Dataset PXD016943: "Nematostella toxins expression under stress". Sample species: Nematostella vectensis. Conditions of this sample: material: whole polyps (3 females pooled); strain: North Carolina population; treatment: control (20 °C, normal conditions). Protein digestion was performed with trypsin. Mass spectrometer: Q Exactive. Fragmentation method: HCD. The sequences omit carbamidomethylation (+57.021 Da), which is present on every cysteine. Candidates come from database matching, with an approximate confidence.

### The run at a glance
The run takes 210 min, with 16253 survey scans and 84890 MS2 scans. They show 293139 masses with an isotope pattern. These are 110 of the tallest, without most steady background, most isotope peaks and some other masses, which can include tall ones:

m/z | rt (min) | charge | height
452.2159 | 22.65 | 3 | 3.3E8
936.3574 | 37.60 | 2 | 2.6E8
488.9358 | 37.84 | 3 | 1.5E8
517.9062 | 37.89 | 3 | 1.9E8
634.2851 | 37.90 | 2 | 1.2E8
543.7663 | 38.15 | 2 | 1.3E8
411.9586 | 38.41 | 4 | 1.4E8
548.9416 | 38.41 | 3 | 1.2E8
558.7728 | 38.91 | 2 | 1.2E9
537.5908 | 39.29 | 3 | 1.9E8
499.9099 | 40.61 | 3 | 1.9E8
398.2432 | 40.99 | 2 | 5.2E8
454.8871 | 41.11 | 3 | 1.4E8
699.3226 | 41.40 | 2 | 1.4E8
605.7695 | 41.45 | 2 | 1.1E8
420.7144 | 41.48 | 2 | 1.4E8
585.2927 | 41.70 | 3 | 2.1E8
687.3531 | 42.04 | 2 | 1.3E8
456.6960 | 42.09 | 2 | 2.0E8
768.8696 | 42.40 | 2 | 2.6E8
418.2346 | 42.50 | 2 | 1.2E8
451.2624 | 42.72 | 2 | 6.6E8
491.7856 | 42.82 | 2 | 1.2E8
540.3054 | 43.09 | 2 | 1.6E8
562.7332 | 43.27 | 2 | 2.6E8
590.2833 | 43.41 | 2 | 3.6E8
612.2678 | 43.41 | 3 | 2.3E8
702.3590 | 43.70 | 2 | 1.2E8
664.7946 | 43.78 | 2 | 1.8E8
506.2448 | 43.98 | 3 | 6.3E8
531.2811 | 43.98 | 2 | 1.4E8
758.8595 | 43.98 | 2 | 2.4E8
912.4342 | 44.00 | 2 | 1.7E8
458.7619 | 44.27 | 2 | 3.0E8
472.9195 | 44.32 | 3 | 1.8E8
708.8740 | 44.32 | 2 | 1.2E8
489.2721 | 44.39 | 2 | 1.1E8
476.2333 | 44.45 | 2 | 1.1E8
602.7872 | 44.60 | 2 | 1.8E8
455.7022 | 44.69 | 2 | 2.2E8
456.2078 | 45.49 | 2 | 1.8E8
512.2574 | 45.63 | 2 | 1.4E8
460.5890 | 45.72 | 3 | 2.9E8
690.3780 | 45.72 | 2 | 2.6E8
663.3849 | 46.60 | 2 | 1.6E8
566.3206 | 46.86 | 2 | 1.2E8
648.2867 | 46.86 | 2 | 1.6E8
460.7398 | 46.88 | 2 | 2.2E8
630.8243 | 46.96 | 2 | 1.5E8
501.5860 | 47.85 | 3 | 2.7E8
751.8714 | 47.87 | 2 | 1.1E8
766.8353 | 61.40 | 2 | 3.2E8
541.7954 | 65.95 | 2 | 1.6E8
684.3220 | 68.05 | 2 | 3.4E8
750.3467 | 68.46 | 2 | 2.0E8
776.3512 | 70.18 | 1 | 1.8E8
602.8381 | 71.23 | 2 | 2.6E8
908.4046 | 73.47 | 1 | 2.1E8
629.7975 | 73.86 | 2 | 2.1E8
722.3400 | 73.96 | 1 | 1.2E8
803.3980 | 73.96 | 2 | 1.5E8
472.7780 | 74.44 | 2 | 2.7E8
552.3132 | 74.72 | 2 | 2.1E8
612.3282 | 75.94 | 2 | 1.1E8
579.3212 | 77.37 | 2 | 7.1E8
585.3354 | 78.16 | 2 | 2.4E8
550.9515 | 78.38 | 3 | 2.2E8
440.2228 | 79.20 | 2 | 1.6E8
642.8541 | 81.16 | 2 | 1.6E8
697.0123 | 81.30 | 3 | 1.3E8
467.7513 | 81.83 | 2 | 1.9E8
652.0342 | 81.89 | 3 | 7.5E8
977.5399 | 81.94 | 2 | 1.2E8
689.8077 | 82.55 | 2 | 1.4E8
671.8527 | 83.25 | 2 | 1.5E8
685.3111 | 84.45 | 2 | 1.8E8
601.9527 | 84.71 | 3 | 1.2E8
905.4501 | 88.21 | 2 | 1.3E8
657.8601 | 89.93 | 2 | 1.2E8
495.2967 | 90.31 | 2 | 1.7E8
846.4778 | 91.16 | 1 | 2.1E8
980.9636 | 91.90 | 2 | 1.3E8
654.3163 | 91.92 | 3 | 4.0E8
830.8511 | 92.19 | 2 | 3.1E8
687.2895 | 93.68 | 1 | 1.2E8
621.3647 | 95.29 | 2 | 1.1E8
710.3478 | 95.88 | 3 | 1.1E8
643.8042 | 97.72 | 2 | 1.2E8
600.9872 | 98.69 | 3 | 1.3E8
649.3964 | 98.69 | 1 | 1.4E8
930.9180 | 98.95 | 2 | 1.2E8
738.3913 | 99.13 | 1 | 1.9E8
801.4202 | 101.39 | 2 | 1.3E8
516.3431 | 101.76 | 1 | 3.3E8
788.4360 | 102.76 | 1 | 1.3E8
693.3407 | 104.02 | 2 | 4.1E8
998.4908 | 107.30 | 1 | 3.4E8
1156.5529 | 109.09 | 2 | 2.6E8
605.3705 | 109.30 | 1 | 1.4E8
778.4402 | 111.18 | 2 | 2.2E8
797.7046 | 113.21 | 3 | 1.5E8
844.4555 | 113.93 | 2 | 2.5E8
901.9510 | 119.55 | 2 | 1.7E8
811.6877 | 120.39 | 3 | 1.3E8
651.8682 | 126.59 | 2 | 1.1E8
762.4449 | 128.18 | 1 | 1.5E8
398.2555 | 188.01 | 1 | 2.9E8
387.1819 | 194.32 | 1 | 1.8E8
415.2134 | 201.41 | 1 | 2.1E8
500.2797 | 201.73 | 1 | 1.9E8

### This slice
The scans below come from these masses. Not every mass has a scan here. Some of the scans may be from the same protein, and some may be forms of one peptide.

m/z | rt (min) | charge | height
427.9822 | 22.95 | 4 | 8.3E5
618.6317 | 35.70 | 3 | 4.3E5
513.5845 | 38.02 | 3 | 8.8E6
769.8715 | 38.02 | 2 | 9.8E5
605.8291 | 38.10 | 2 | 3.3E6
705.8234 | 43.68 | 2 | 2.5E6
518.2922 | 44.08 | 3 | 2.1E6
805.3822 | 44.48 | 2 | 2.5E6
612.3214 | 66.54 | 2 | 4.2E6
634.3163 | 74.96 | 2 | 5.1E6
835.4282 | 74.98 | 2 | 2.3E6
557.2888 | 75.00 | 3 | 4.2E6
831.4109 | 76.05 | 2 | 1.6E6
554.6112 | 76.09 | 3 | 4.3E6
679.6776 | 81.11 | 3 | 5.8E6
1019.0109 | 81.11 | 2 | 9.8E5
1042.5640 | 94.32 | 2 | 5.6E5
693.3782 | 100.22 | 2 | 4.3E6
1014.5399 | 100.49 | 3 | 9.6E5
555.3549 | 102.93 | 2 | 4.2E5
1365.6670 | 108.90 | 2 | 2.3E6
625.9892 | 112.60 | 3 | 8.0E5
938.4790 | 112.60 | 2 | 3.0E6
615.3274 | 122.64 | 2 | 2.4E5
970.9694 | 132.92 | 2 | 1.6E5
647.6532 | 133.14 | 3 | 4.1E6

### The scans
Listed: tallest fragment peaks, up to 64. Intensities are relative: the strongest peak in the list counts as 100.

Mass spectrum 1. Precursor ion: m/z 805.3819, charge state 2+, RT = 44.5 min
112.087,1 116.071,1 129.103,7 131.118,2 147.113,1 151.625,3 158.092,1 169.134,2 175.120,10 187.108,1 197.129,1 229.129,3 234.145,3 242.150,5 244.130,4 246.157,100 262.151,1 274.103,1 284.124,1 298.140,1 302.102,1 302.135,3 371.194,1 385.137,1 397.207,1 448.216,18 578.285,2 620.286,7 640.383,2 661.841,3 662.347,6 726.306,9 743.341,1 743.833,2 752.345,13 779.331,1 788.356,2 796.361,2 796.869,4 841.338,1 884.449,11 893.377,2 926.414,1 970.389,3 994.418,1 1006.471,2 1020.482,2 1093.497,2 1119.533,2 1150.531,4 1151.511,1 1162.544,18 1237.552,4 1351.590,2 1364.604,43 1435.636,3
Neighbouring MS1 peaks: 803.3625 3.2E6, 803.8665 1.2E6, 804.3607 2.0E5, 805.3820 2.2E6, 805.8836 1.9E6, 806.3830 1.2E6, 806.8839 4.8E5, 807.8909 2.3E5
Match: LQELREDYDSDAR
Certainty: 0.99
Protein: Lamin (NEMVEDRAFT_v1g170348, A7SGD1)
Annotated peaks:
112.087	immonium R-NH3
158.092	y1-NH3
175.120	y1
229.129	y2-NH3
242.150	b2
246.157	y2
274.103	int(SDA)
371.194	b3
448.216	y4
620.286	y10++
640.383	b5
726.306	y6
796.869	p-NH3++
841.338	y7
884.449	b7
970.389	y8
1162.544	b9
1351.590	y11-NH3
1364.604	b11
1435.636	b12

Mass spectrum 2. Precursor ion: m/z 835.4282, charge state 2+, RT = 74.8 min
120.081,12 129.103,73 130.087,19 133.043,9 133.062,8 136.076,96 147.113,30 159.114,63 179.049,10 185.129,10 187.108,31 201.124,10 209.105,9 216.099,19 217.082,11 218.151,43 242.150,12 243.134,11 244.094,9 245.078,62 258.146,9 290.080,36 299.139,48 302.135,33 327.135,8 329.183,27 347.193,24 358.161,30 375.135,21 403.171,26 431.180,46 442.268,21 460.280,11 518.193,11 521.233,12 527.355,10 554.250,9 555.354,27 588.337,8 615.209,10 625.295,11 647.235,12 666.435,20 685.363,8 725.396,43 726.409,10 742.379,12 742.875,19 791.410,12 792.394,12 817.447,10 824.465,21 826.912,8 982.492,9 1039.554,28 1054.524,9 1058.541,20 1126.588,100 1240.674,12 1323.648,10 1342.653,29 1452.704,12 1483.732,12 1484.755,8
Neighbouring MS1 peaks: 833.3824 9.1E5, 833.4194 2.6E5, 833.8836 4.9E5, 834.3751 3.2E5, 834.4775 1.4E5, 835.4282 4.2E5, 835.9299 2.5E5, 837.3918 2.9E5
Match: SVDELSSQVHQLEAK
Certainty: 0.99
Protein: Lamin (NEMVEDRAFT_v1g170348, A7SGD1)
Annotated peaks:
129.103	y1-H2O
130.087	y1-NH3
147.113	y1
159.114	a2
187.108	b2
201.124	y2-NH3
216.099	int(SQ)
217.082	int(DE-CO)
218.151	y2
242.150	int(QL)
243.134	int(EL)
245.078	int(DE)
302.135	b3
329.183	y3-H2O
347.193	y3
358.161	int(DEL)
431.180	b4
442.268	y4-H2O
460.280	y4
588.337	y5
725.396	y6
742.379	y13++
742.875	y13++ iso1
824.465	y7
826.912	p-NH3++
1039.554	y9
1126.588	y10
1323.648	b12
1452.704	b13
1483.732	y13

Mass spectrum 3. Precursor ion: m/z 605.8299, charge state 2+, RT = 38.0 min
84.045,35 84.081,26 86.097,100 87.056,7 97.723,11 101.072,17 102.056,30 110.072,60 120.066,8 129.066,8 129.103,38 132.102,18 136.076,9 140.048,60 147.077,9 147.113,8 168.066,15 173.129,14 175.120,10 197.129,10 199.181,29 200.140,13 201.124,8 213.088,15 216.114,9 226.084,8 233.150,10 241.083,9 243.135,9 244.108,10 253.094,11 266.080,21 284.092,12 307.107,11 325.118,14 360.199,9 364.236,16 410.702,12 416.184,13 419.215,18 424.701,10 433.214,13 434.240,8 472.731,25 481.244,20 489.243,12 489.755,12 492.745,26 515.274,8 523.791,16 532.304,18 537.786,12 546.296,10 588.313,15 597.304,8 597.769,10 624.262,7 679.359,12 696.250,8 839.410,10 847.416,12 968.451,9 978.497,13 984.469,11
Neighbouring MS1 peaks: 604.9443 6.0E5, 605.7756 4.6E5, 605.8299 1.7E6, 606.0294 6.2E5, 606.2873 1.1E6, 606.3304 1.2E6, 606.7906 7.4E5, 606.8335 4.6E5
Match: LLHDKENQLT
Certainty: 0.25
Other contenders: something unlisted [0.75]
Protein: Lamin (NEMVEDRAFT_v1g170348, A7SGD1), if the peptide is right
Annotated peaks:
84.045	immonium E-H2O
84.081	immonium K-NH3
86.097	immonium L/I
87.056	immonium N
101.072	immonium Q
102.056	y1-H2O
110.072	immonium H
120.066	y1
199.181	a2
233.150	y2
364.236	b3
481.244	b8-NH3++
489.755	b8++
492.745	y8++
537.786	b9-NH3++
546.296	b9++
847.416	y7
978.497	b8
984.469	y8

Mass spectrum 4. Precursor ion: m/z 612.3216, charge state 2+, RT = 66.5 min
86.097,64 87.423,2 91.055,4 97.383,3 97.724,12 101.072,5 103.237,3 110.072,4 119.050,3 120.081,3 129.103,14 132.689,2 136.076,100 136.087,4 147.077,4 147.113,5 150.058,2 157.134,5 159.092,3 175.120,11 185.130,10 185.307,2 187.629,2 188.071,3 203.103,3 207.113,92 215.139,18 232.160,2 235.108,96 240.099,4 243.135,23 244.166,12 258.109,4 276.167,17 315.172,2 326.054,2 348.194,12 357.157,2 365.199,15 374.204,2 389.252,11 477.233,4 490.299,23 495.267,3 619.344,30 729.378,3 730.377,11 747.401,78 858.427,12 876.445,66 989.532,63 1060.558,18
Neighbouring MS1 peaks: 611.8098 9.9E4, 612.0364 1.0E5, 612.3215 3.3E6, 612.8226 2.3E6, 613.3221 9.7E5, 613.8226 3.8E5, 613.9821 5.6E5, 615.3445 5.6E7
Match: YALEQETLTR
Certainty: 0.99
Protein: Lamin (NEMVEDRAFT_v1g170348, A7SGD1)
Annotated peaks:
86.097	immonium L/I
101.072	immonium Q
136.076	immonium Y
157.134	int(AL-CO)
175.120	y1
185.130	int(AL)
207.113	a2
215.139	int(TL)
235.108	b2
240.099	int(EQ-H2O)
243.135	int(LE)
258.109	int(EQ)
276.167	y2
348.194	b3
365.199	y6-H2O++
374.204	y6++
389.252	y3
477.233	b4
490.299	y4
495.267	y8++
619.344	y5
730.377	y6-NH3
747.401	y6
858.427	y7-H2O
876.445	y7
989.532	y8
1060.558	y9

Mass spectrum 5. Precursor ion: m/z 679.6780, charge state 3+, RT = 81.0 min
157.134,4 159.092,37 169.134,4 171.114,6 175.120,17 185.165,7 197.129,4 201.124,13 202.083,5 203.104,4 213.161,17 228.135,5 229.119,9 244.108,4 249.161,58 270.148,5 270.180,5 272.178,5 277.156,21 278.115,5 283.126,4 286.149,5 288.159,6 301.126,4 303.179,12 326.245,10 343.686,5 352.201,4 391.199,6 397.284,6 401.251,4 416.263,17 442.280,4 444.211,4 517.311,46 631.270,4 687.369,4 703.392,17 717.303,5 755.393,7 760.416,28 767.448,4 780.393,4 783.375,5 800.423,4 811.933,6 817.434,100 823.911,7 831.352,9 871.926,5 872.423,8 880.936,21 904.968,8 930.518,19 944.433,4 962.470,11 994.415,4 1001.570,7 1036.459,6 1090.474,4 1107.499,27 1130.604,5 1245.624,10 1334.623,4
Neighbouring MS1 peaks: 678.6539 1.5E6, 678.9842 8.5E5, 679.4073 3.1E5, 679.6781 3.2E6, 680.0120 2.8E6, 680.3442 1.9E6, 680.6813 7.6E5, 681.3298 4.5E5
Match: IYNSGEKDEALGGWTIQR
Certainty: 0.99
Protein: Lamin (NEMVEDRAFT_v1g170348, A7SGD1)
Annotated peaks:
159.092	immonium W
171.114	int(LG)
175.120	y1
202.083	int(NS)
228.135	int(LGG)
244.108	int(GW)
249.161	a2
277.156	b2
278.115	int(YN)
286.149	y2-NH3
303.179	y2
343.686	y5-NH3++
352.201	y5++
391.199	b3
416.263	y3
444.211	int(KDEA)
517.311	y4
687.369	y12++
703.392	y5
760.416	y6
780.393	y14++
817.434	y7
823.911	y15++
871.926	y16-H2O++
872.423	y16-NH3++
880.936	y16++
930.518	y8
962.470	y17++
1036.459	b9
1090.474	b10-NH3
1107.499	b10
1130.604	y10
1245.624	y11
1334.623	b13

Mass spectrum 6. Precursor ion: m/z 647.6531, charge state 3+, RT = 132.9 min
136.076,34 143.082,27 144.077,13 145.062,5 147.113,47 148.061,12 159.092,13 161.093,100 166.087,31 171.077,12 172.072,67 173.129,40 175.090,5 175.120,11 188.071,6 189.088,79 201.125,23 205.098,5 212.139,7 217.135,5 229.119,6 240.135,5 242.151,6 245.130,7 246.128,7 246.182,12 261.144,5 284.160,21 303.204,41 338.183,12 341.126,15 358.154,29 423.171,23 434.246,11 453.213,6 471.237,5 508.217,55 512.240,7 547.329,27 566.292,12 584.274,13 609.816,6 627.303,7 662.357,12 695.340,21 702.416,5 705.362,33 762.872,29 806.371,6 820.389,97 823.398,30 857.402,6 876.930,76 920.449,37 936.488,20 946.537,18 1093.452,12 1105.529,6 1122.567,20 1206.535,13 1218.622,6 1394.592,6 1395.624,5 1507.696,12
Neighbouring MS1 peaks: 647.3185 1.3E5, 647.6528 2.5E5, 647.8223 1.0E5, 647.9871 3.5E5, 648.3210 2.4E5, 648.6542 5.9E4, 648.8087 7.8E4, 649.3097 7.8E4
Match: TSIDDALRDYEDLMGVK
Certainty: 0.99
Protein: Lamin (NEMVEDRAFT_v1g170348, A7SGD1)
Annotated peaks:
136.076	immonium Y
147.113	y1
161.093	a2
171.077	b2-H2O
173.129	int(SI-CO)
189.088	b2
201.125	int(SI)
229.119	int(ID)
246.182	y2
284.160	b3-H2O
303.204	y3
434.246	y4
547.329	y5
662.357	y6
705.362	y12++
762.872	y13++
820.389	y14++
876.930	y15++
920.449	y16++
1507.696	b13

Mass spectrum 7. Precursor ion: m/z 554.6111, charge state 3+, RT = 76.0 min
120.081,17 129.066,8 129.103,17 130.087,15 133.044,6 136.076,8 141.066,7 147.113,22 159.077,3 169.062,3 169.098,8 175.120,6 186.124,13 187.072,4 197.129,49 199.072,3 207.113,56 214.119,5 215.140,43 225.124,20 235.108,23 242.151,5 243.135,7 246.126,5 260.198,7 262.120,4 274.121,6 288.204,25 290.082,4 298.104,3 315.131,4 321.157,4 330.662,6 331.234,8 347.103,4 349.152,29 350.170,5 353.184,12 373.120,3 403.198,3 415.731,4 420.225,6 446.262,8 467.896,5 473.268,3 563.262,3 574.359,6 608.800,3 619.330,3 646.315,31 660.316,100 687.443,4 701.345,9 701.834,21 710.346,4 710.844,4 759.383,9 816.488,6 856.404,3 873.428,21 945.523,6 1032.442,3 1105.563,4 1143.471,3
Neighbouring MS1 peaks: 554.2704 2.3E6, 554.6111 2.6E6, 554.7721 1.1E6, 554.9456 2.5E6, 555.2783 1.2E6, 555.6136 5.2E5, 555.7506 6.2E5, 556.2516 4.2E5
Match: ELQGECEELKDALK
Certainty: 0.99
Protein: Lamin (NEMVEDRAFT_v1g170348, A7SGD1)
Annotated peaks:
129.103	y1-H2O
130.087	y1-NH3
133.044	immonium C(cam)
147.113	y1
215.140	a2
225.124	b2-H2O
243.135	b2
260.198	y2
315.131	int(QGE)
331.234	y3
347.103	int(GEC)
353.184	b3-H2O
446.262	y4
473.268	y8++
574.359	y5
608.800	y10-H2O++
646.315	y11++
687.443	y6
701.345	y12-H2O++
701.834	y12-NH3++
710.346	y12++
710.844	y12++ iso1
816.488	y7
945.523	y8
1105.563	y9
Looks chimeric with: SFNVPCDLR (2+), giving y1 175.120, b2 235.108, y2 288.204, b3 349.152, y4 563.262, y5 660.316, y6 759.383, y7 873.428

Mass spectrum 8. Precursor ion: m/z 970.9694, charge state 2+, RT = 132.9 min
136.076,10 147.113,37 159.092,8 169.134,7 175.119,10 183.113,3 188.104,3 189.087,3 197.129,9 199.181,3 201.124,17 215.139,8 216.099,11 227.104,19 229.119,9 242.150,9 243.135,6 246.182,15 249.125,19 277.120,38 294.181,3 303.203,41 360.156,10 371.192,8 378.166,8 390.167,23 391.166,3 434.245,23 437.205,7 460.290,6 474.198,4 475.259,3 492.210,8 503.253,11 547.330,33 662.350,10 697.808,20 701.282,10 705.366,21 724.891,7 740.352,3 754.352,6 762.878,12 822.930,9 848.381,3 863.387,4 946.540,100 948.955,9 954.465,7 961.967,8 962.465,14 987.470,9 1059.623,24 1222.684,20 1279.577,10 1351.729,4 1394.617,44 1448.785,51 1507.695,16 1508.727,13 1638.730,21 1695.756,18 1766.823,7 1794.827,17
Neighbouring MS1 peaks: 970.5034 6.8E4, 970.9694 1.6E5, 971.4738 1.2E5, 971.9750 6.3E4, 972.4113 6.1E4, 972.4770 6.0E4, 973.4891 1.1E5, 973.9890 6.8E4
Same neutral mass as scan 6, at another charge and at about the same time. The peaks in common include that scan's y1, y2, y3, y4, y5, y6, y12++ and y13++.
Match: TSIDDALRDYEDLMGVK
Certainty: 0.99
Protein: Lamin (NEMVEDRAFT_v1g170348, A7SGD1)
Annotated peaks:
136.076	immonium Y
147.113	y1
183.113	int(SI-H2O)
189.087	b2
201.124	int(SI)
229.119	int(ID)
246.182	y2
303.203	y3
434.245	y4
547.330	y5
662.350	y6
697.808	b12++
705.366	y12++
754.352	b13++
762.878	y13++
848.381	b15++
954.465	y8
961.967	p-H2O++
962.465	p-NH3++
987.470	b9
1279.577	b11
1394.617	b12
1507.695	b13
1638.730	b14
1695.756	b15
1766.823	a16
1794.827	b16

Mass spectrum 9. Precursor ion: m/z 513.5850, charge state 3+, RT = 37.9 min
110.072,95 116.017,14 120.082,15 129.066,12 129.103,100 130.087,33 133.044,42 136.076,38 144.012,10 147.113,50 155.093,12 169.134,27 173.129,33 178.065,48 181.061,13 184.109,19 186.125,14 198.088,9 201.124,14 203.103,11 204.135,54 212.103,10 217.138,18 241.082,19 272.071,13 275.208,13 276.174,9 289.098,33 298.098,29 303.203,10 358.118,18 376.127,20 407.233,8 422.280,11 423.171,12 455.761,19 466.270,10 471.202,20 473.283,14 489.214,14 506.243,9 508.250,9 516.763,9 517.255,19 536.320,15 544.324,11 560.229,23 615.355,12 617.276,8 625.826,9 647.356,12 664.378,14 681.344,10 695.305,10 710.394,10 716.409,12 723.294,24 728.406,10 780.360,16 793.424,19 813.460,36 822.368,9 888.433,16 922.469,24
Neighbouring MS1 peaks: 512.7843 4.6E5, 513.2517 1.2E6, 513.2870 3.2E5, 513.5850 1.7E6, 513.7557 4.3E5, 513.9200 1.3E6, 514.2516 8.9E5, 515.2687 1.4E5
Match: CQSLQEEQNFKK
Certainty: 0.99
Protein: Lamin (NEMVEDRAFT_v1g170348, A7SGD1)
Annotated peaks:
120.082	immonium F
129.103	y1-H2O
130.087	y1-NH3
133.044	a1
147.113	y1
272.071	b2-NH3
275.208	y2
289.098	b2
358.118	b3-H2O
376.127	b3
422.280	y3
471.202	b4-H2O
489.214	b4
516.763	y8-H2O++
517.255	y8-NH3++
536.320	y4
617.276	b5
625.826	y10++
647.356	y5-NH3
664.378	y5
681.344	y11-NH3++
793.424	y6
922.469	y7

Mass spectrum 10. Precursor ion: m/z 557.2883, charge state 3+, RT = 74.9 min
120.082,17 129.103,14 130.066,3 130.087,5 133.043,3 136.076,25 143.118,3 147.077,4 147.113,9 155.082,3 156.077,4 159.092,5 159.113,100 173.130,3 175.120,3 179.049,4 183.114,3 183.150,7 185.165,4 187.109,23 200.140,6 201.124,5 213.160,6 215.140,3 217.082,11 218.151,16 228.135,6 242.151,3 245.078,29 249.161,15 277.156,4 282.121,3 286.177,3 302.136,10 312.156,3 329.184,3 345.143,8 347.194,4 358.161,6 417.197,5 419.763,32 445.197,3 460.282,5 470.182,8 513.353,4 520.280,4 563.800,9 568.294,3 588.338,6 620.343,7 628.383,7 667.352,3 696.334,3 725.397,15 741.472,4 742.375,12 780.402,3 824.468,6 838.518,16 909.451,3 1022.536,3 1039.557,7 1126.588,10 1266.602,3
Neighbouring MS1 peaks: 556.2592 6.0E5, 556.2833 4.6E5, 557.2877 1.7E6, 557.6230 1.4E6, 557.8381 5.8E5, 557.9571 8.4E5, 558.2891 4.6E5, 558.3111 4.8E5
Same neutral mass as scan 2, at another charge and at about the same time. Shared peaks include that scan's y3, y4, y5, y6, y7, y9, y10 and y13++.
Match: SVDELSSQVHQLEAK
Certainty: 0.99
Protein: Lamin (NEMVEDRAFT_v1g170348, A7SGD1)
Annotated peaks:
129.103	y1-H2O
130.087	y1-NH3
147.113	y1
159.113	a2
187.109	b2
200.140	y2-H2O
201.124	y2-NH3
217.082	int(DE-CO)
218.151	y2
228.135	int(QV)
242.151	int(QL)
245.078	int(DE)
302.136	b3
329.184	y3-H2O
347.194	y3
358.161	int(DEL)
417.197	int(ELSS)
445.197	int(DELS)
460.282	y4
520.280	y9++
563.800	y10++
588.338	y5
620.343	y11++
725.397	y6
742.375	y13++
824.468	y7
1022.536	y9-NH3
1039.557	y9
1126.588	y10

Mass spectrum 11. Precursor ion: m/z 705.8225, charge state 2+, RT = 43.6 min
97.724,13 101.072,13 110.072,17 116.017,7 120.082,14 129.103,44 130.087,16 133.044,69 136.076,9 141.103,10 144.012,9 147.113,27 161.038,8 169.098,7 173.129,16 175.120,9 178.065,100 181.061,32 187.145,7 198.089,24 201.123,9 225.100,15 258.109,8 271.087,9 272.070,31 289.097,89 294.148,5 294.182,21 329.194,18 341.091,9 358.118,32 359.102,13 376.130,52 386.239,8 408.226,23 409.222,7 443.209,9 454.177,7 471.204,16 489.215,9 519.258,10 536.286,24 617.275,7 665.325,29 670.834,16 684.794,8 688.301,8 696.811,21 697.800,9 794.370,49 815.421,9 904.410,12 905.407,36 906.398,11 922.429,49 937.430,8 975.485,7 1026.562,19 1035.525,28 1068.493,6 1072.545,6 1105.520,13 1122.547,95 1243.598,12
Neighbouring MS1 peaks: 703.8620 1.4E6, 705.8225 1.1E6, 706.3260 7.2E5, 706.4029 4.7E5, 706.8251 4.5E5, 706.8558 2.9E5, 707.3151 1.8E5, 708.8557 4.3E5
Relative to scan 9, this peptide measures about 128.10 Da lighter. Recurring here: scan 9's b2, b3, b4, b5 and y1. Shifted by that mass: scan 9's y3 to 294.182 (y2 here), y4 to 408.226 (y3 here), y5 to 536.286 (y4 here), y6 to 665.325 (y5 here), y7 to 794.370 (y6 here).
Match: CQSLQEEQNFK
Certainty: 0.99
Protein: Lamin (NEMVEDRAFT_v1g170348, A7SGD1)
Annotated peaks:
101.072	immonium Q
120.082	immonium F
129.103	y1-H2O
130.087	y1-NH3
133.044	a1
147.113	y1
173.129	int(SL-CO)
201.123	int(SL)
258.109	int(QE)
271.087	b2-H2O
272.070	b2-NH3
289.097	b2
294.182	y2
358.118	b3-H2O
359.102	b3-NH3
376.130	b3
408.226	y3
471.204	b4-H2O
489.215	b4
519.258	y4-NH3
536.286	y4
617.275	b5
665.325	y5
696.811	p-H2O++
794.370	y6
905.407	y7-NH3
922.429	y7
1105.520	y9-NH3
1122.547	y9

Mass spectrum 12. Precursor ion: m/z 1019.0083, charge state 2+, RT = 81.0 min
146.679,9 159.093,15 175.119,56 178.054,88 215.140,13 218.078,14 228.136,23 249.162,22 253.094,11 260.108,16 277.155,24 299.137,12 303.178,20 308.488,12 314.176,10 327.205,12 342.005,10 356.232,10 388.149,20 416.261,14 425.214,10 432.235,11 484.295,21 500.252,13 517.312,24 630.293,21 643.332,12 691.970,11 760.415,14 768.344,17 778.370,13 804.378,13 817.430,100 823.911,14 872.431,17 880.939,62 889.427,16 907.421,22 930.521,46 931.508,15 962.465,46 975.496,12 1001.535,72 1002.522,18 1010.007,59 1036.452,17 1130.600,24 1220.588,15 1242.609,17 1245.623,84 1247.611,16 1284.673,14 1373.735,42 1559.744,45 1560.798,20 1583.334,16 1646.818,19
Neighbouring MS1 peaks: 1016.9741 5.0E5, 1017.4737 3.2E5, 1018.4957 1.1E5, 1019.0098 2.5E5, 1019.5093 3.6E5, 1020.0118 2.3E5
Same neutral mass as scan 5, at another charge and at about the same time. The peaks in common include scan 5's y6, y7, y8, y10, y11, y15++, y16++ and y17++.
Match: IYNSGEKDEALGGWTIQR
Certainty: 0.99
Protein: Lamin (NEMVEDRAFT_v1g170348, A7SGD1)
Annotated peaks:
159.093	immonium W
175.119	y1
215.140	int(TI)
228.136	int(LGG)
249.162	a2
277.155	b2
303.178	y2
388.149	int(NSGE)
416.261	y3
517.312	y4
630.293	b12-H2O++
760.415	y6
817.430	y7
823.911	y15++
872.431	y16-NH3++
880.939	y16++
907.421	b8
930.521	y8
962.465	y17++
1010.007	p-H2O++
1036.452	b9
1130.600	y10
1220.588	b11
1245.623	y11
1373.735	y12
1646.818	y15

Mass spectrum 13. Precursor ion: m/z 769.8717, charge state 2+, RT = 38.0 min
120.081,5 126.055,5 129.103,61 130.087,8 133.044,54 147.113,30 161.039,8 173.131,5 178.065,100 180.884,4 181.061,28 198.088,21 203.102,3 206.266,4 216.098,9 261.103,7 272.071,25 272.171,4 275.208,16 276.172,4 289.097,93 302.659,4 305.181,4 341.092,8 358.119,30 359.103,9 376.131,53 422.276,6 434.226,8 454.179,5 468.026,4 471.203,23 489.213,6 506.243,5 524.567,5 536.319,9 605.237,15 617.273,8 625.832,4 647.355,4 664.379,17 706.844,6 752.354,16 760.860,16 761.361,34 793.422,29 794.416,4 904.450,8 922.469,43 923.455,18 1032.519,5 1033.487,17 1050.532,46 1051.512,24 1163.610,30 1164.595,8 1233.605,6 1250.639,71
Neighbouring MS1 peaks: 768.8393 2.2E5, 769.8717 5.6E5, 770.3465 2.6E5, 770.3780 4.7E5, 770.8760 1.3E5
Same neutral mass as scan 9, at another charge and at about the same time. Recurring here: scan 9's y1, y2, y3, y4, y5, y6, y7 and y10++.
Match: CQSLQEEQNFKK
Certainty: 0.99
Protein: Lamin (NEMVEDRAFT_v1g170348, A7SGD1)
Annotated peaks:
120.081	immonium F
129.103	y1-H2O
130.087	y1-NH3
133.044	a1
147.113	y1
198.088	int(QS-H2O)
216.098	int(QS)
261.103	a2
272.071	b2-NH3
275.208	y2
276.172	int(FK)
289.097	b2
358.119	b3-H2O
359.103	b3-NH3
376.131	b3
422.276	y3
471.203	b4-H2O
489.213	b4
536.319	y4
617.273	b5
625.832	y10++
647.355	y5-NH3
664.379	y5
760.860	p-H2O++
761.361	p-NH3++
793.422	y6
904.450	y7-H2O
922.469	y7
1032.519	y8-H2O
1033.487	y8-NH3
1050.532	y8
1163.610	y9
1233.605	y10-NH3
1250.639	y10

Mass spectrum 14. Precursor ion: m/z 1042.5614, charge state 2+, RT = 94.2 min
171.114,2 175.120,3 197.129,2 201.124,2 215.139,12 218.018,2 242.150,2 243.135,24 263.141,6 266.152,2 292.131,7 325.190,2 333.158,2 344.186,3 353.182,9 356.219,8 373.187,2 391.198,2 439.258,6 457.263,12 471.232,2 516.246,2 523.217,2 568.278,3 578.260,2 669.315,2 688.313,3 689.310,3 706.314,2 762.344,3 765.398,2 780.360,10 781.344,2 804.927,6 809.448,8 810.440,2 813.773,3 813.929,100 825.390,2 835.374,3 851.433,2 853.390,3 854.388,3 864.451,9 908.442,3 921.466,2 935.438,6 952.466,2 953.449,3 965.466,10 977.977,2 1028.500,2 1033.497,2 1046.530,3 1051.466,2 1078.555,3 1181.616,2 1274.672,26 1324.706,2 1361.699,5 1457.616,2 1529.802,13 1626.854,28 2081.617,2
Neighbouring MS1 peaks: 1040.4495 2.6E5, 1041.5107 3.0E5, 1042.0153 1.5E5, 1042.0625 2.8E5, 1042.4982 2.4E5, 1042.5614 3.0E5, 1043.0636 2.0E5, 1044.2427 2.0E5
Match: LEITPPASPVLGGSSSVSQTR via the M+1 peak
Certainty: 0.99
Protein: Lamin (NEMVEDRAFT_v1g170348, A7SGD1)
Annotated peaks:
171.114	int(LG)
175.120	y1
197.129	int(PV)
215.139	a2
243.135	b2
266.152	int(PPA)
353.182	int(PPAS)
356.219	b3
439.258	b4-H2O
457.263	b4
765.398	y16++
804.927	y17-H2O++
809.448	b8
813.929	y17++
851.433	y8
864.451	y18++
908.442	y9
965.466	y10
1078.555	y11
1274.672	y13
1361.699	y14
1529.802	y16
1626.854	y17

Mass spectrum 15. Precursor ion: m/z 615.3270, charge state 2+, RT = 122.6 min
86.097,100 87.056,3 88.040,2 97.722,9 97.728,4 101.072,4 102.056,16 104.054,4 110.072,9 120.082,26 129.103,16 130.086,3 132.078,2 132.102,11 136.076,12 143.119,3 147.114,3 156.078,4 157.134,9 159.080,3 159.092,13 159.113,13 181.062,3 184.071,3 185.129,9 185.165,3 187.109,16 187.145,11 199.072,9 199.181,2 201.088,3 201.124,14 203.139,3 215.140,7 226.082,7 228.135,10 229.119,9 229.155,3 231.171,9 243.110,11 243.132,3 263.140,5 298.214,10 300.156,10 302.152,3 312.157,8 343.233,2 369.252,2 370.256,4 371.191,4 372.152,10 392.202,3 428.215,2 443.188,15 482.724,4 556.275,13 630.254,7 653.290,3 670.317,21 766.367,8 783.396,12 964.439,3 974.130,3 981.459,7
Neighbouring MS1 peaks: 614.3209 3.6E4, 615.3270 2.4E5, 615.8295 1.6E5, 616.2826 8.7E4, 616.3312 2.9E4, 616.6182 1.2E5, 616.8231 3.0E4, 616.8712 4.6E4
Match: NQEALNLESVL
Certainty: 0.99
Protein: Lamin (NEMVEDRAFT_v1g170348, A7SGD1)
Annotated peaks:
86.097	immonium L/I
87.056	a1
101.072	immonium Q
102.056	immonium E
132.102	y1
157.134	int(AL-CO)
159.113	int(SV-CO)
185.129	int(AL)
187.109	int(SV)
201.088	int(EA)
215.140	int(LE-CO)
226.082	b2-NH3
228.135	int(LN)
231.171	y2
243.110	b2
243.132	int(LE)
372.152	b3
428.215	int(EALN)
443.188	b4
556.275	b5
653.290	b6-NH3
670.317	b6
783.396	b7
981.459	b9-H2O

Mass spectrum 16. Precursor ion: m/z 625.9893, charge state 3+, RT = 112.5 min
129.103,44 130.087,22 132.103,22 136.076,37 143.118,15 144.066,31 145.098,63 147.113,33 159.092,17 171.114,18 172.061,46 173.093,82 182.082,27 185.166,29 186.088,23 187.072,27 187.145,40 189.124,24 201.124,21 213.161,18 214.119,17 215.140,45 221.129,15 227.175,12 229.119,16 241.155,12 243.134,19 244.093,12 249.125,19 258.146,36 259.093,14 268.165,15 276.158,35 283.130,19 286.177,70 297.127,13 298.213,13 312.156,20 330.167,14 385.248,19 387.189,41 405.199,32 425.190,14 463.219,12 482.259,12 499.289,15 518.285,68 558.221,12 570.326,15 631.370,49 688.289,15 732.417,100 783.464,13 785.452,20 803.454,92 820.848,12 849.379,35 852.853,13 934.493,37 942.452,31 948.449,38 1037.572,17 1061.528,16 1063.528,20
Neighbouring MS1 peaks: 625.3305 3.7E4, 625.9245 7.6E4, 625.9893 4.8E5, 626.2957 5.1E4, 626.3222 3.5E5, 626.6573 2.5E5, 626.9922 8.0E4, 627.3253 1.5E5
Match: TALVNAGGEEMATLLEEK
Certainty: 0.99
Protein: Lamin (NEMVEDRAFT_v1g170348, A7SGD1)
Annotated peaks:
129.103	y1-H2O
130.087	y1-NH3
145.098	a2
147.113	y1
173.093	b2
185.166	int(LV-CO)
186.088	int(NA)
187.072	int(GE)
187.145	int(TL-CO)
213.161	int(LV)
214.119	int(VN)
215.140	int(TL)
227.175	int(LL)
243.134	int(LE)
244.093	int(GGE)
258.146	y2-H2O
259.093	int(EE)
268.165	b3-H2O
276.158	y2
286.177	b3
385.248	b4
387.189	y3-H2O
405.199	y3
482.259	b5-NH3
499.289	b5
518.285	y4
570.326	b6
631.370	y5
732.417	y6
785.452	y7-H2O
803.454	y7
934.493	y8
942.452	b10
1063.528	y9

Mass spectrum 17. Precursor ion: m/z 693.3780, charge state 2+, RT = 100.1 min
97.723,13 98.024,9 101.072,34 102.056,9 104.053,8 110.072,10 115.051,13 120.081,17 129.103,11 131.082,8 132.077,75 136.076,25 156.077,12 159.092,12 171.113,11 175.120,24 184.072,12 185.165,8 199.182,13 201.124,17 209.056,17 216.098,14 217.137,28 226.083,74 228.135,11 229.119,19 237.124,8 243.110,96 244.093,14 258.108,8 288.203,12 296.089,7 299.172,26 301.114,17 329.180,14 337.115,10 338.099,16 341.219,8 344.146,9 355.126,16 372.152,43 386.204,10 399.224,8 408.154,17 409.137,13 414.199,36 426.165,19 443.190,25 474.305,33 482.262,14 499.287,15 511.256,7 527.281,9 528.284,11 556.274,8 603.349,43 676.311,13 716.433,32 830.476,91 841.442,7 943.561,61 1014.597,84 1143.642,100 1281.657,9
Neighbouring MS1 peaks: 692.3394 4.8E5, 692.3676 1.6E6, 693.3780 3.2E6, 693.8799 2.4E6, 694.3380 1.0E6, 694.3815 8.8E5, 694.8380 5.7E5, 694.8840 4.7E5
Compared with scan 15, this peptide measures about 156.10 Da heavier. Shared peaks include scan 15's b2, b3, b4 and b5. Moved by the same mass: scan 15's y1 to 288.203 (y2 here).
Match: NQEALNLESVLR
Certainty: 0.99
Protein: Lamin (NEMVEDRAFT_v1g170348, A7SGD1)
Annotated peaks:
101.072	immonium Q
102.056	immonium E
175.120	y1
226.083	b2-NH3
228.135	int(LN)
243.110	b2
258.108	int(QE)
288.203	y2
299.172	int(ALN)
341.219	int(LNL)
355.126	b3-NH3
372.152	b3
426.165	b4-NH3
443.190	b4
474.305	y4
499.287	y9-NH3++
556.274	b5
603.349	y5
716.433	y6
830.476	y7
943.561	y8
1014.597	y9
1143.642	y10

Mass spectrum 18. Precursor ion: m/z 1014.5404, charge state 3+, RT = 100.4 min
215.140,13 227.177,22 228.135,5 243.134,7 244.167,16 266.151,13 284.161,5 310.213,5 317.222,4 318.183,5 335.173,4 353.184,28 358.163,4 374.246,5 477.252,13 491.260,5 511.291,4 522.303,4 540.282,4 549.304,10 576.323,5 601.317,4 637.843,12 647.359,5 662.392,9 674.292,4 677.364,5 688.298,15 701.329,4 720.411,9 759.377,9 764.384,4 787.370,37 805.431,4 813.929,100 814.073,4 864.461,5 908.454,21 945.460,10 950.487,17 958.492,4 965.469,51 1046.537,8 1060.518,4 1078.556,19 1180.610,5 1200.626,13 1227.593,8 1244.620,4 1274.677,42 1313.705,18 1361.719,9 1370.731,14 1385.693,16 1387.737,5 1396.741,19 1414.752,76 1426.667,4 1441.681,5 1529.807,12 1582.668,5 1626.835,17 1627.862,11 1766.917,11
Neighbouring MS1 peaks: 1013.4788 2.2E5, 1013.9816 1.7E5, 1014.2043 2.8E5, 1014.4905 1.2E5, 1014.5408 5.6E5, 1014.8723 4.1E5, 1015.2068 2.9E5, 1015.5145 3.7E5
Match: LLESEETRLEITPPASPVLGGSSSVSQTR via the M+1 peak
Certainty: 0.99
Protein: Lamin (NEMVEDRAFT_v1g170348, A7SGD1)
Annotated peaks:
215.140	int(IT)
227.177	b2
228.135	int(LGG)
243.134	int(LE)
266.151	int(PPA)
284.161	int(SPV)
310.213	int(PVL)
353.184	int(PPAS)
491.260	y4
511.291	int(PVLGGS)
549.304	int(PPASPV)
637.843	y13++
677.364	y6
701.329	b6
764.384	y7
805.431	y17-NH3++
813.929	y17++
864.461	y18++
908.454	y9
958.492	b8
965.469	y10
1078.556	y11
1200.626	b10
1274.677	y13
1313.705	b11
1361.719	y14
1396.741	b12-H2O
1414.752	b12
1529.807	y16
1626.835	y17
1766.917	b16

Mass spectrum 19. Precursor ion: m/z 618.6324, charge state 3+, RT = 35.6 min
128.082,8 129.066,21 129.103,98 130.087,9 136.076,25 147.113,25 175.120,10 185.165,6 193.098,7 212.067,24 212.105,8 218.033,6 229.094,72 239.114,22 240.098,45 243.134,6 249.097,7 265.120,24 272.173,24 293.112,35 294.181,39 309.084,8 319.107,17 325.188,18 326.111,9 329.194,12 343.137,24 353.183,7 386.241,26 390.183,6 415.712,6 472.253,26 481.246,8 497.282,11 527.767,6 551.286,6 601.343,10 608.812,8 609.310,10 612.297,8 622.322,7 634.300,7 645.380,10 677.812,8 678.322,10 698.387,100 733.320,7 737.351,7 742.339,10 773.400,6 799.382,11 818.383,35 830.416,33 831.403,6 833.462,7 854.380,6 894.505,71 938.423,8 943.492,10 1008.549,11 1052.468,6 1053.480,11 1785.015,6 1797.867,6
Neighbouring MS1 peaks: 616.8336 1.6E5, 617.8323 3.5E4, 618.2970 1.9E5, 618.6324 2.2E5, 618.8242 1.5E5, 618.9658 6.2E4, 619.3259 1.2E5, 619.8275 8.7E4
Match: QQIESSKNSNDAQEFK via the M+1 peak
Certainty: 0.99
Protein: Lamin (NEMVEDRAFT_v1g170348, A7SGD1)
Annotated peaks:
129.103	y1-H2O
130.087	y1-NH3
147.113	y1
239.114	b2-H2O
240.098	b2-NH3
294.181	y2
353.183	b3-NH3
481.246	b4-H2O
551.286	y4
612.297	p-H2O+++
622.322	y5
634.300	y11++
677.812	y12++
737.351	y6
742.339	y13++
938.423	y8
1052.468	y9
1053.480	y9 iso1

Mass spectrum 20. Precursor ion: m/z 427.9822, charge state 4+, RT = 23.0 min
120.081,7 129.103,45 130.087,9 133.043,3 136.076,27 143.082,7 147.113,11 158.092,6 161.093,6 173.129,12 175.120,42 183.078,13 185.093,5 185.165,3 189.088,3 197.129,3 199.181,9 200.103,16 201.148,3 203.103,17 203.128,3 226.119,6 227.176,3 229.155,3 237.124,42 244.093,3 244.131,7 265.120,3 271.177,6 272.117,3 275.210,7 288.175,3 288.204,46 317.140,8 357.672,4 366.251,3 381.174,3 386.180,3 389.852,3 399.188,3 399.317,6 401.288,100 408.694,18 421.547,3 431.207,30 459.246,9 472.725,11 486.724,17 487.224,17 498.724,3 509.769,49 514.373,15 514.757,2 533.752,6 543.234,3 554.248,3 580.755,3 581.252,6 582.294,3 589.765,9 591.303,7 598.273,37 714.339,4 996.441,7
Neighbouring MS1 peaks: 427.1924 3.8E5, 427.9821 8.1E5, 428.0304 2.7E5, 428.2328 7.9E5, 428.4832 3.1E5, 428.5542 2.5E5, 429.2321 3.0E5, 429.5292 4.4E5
Match: AQDKEKHDNEILLR
Certainty: 0.90
Protein: Lamin (NEMVEDRAFT_v1g170348, A7SGD1)
Annotated peaks:
158.092	y1-NH3
175.120	y1
183.078	b2-NH3
200.103	b2
201.148	y3++
271.177	y2-NH3
288.204	y2
399.188	b10+++
401.288	y3
514.373	y4
533.752	b9++
589.765	b10-NH3++
598.273	b10++

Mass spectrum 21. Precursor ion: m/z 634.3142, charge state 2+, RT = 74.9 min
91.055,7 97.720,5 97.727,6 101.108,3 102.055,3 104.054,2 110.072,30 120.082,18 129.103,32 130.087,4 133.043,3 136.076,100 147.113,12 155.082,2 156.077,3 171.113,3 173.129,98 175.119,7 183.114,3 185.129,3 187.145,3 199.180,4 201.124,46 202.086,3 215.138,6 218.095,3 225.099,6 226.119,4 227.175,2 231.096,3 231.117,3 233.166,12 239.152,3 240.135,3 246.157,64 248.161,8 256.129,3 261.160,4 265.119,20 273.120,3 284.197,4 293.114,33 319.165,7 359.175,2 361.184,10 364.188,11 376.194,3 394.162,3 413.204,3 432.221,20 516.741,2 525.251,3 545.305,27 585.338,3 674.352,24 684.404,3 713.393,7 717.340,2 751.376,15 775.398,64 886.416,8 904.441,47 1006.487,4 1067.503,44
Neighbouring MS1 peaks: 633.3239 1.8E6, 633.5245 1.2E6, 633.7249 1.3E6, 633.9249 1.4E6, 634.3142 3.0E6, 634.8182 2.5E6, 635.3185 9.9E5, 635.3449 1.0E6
Match: SLYETELADAR
Certainty: 0.99
Protein: Lamin (NEMVEDRAFT_v1g170348, A7SGD1)
Annotated peaks:
102.055	immonium E
136.076	immonium Y
173.129	a2
175.119	y1
183.114	b2-H2O
185.129	int(LA)
201.124	b2
231.096	int(ET)
246.157	y2
265.119	int(YE-CO)
293.114	int(YE)
361.184	y3
364.188	b3
394.162	int(YET)
432.221	y4
525.251	y9-H2O++
545.305	y5
674.352	y6
775.398	y7
904.441	y8
1067.503	y9

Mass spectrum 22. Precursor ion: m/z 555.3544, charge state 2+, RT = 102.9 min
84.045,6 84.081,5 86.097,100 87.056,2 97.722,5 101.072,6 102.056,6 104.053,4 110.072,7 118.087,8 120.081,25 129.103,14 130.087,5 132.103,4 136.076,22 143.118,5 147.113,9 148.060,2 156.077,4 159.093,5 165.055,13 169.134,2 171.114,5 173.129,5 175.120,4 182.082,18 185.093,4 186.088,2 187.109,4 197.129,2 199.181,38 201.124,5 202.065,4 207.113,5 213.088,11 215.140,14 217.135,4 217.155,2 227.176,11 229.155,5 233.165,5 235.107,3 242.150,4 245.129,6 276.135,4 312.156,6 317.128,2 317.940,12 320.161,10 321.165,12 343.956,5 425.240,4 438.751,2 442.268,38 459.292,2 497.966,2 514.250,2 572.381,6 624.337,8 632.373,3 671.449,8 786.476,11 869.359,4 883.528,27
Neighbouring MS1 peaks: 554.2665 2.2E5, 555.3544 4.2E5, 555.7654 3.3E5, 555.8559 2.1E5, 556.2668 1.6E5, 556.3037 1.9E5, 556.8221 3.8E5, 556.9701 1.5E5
Match: LLPDVIQAIK
Certainty: 0.99
Protein: Uncharacterized protein (NEMVEDRAFT_v1g124011, A7SMR4)
Annotated peaks:
84.045	immonium Q-NH3
84.081	immonium K-NH3
86.097	immonium L/I
101.072	immonium Q
129.103	y1-H2O
130.087	y1-NH3
147.113	y1
185.093	int(PD-CO)
199.181	a2
213.088	int(PD)
227.176	b2
242.150	int(IQ)
312.156	int(PDV)
425.240	int(LPDV)
442.268	y8++
459.292	y4
572.381	y5
624.337	int(PDVIQA)
671.449	y6
786.476	y7
883.528	y8

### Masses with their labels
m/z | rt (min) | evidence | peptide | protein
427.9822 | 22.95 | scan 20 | AQDKEKHDNEILLR | Lamin (A7SGD1)
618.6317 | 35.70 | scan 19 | QQIESSKNSNDAQEFK via the M+1 peak | Lamin (A7SGD1)
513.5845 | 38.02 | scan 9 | CQSLQEEQNFKK | Lamin (A7SGD1)
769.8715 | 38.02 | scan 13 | CQSLQEEQNFKK | Lamin (A7SGD1)
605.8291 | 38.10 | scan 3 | LLHDKENQLT (only a guess) | Lamin (A7SGD1), if the peptide is right
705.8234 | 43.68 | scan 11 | CQSLQEEQNFK | Lamin (A7SGD1)
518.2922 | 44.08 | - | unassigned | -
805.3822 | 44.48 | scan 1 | LQELREDYDSDAR | Lamin (A7SGD1)
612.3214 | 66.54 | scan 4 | YALEQETLTR | Lamin (A7SGD1)
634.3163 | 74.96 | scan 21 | SLYETELADAR | Lamin (A7SGD1)
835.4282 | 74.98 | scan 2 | SVDELSSQVHQLEAK | Lamin (A7SGD1)
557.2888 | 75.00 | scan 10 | SVDELSSQVHQLEAK | Lamin (A7SGD1)
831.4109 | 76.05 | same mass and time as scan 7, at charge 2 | ELQGECEELKDALK | Lamin (A7SGD1)
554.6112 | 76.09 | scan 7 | ELQGECEELKDALK | Lamin (A7SGD1)
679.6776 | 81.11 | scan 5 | IYNSGEKDEALGGWTIQR | Lamin (A7SGD1)
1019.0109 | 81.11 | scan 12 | IYNSGEKDEALGGWTIQR | Lamin (A7SGD1)
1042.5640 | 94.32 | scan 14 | LEITPPASPVLGGSSSVSQTR via the M+1 peak | Lamin (A7SGD1)
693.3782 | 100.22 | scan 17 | NQEALNLESVLR | Lamin (A7SGD1)
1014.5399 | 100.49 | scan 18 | LLESEETRLEITPPASPVLGGSSSVSQTR via the M+1 peak | Lamin (A7SGD1)
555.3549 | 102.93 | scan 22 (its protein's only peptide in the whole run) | LLPDVIQAIK | Uncharacterized protein (A7SMR4) (rests on one peptide)
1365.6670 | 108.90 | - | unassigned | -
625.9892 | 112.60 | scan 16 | TALVNAGGEEMATLLEEK | Lamin (A7SGD1)
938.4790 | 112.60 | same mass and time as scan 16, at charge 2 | TALVNAGGEEMATLLEEK | Lamin (A7SGD1)
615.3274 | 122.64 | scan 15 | NQEALNLESVL | Lamin (A7SGD1)
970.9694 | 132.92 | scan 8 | TSIDDALRDYEDLMGVK | Lamin (A7SGD1)
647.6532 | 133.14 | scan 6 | TSIDDALRDYEDLMGVK | Lamin (A7SGD1)

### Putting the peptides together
- Scans 1, 2, 4, 5, 6, 7, 8, 9, 10, 11, 12, 13, 14, 15, 16, 17, 18, 19, 20 and 21: 16 peptides of Lamin (NEMVEDRAFT_v1g170348, A7SGD1). These scans cover residues 88-98, 111-126, 161-186, 190-199, 206-217, 257-269, 310-324, 340-353, 362-378, 391-419, 458-475 and 532-549 of its 580 residues. Scan 3 may belong here too.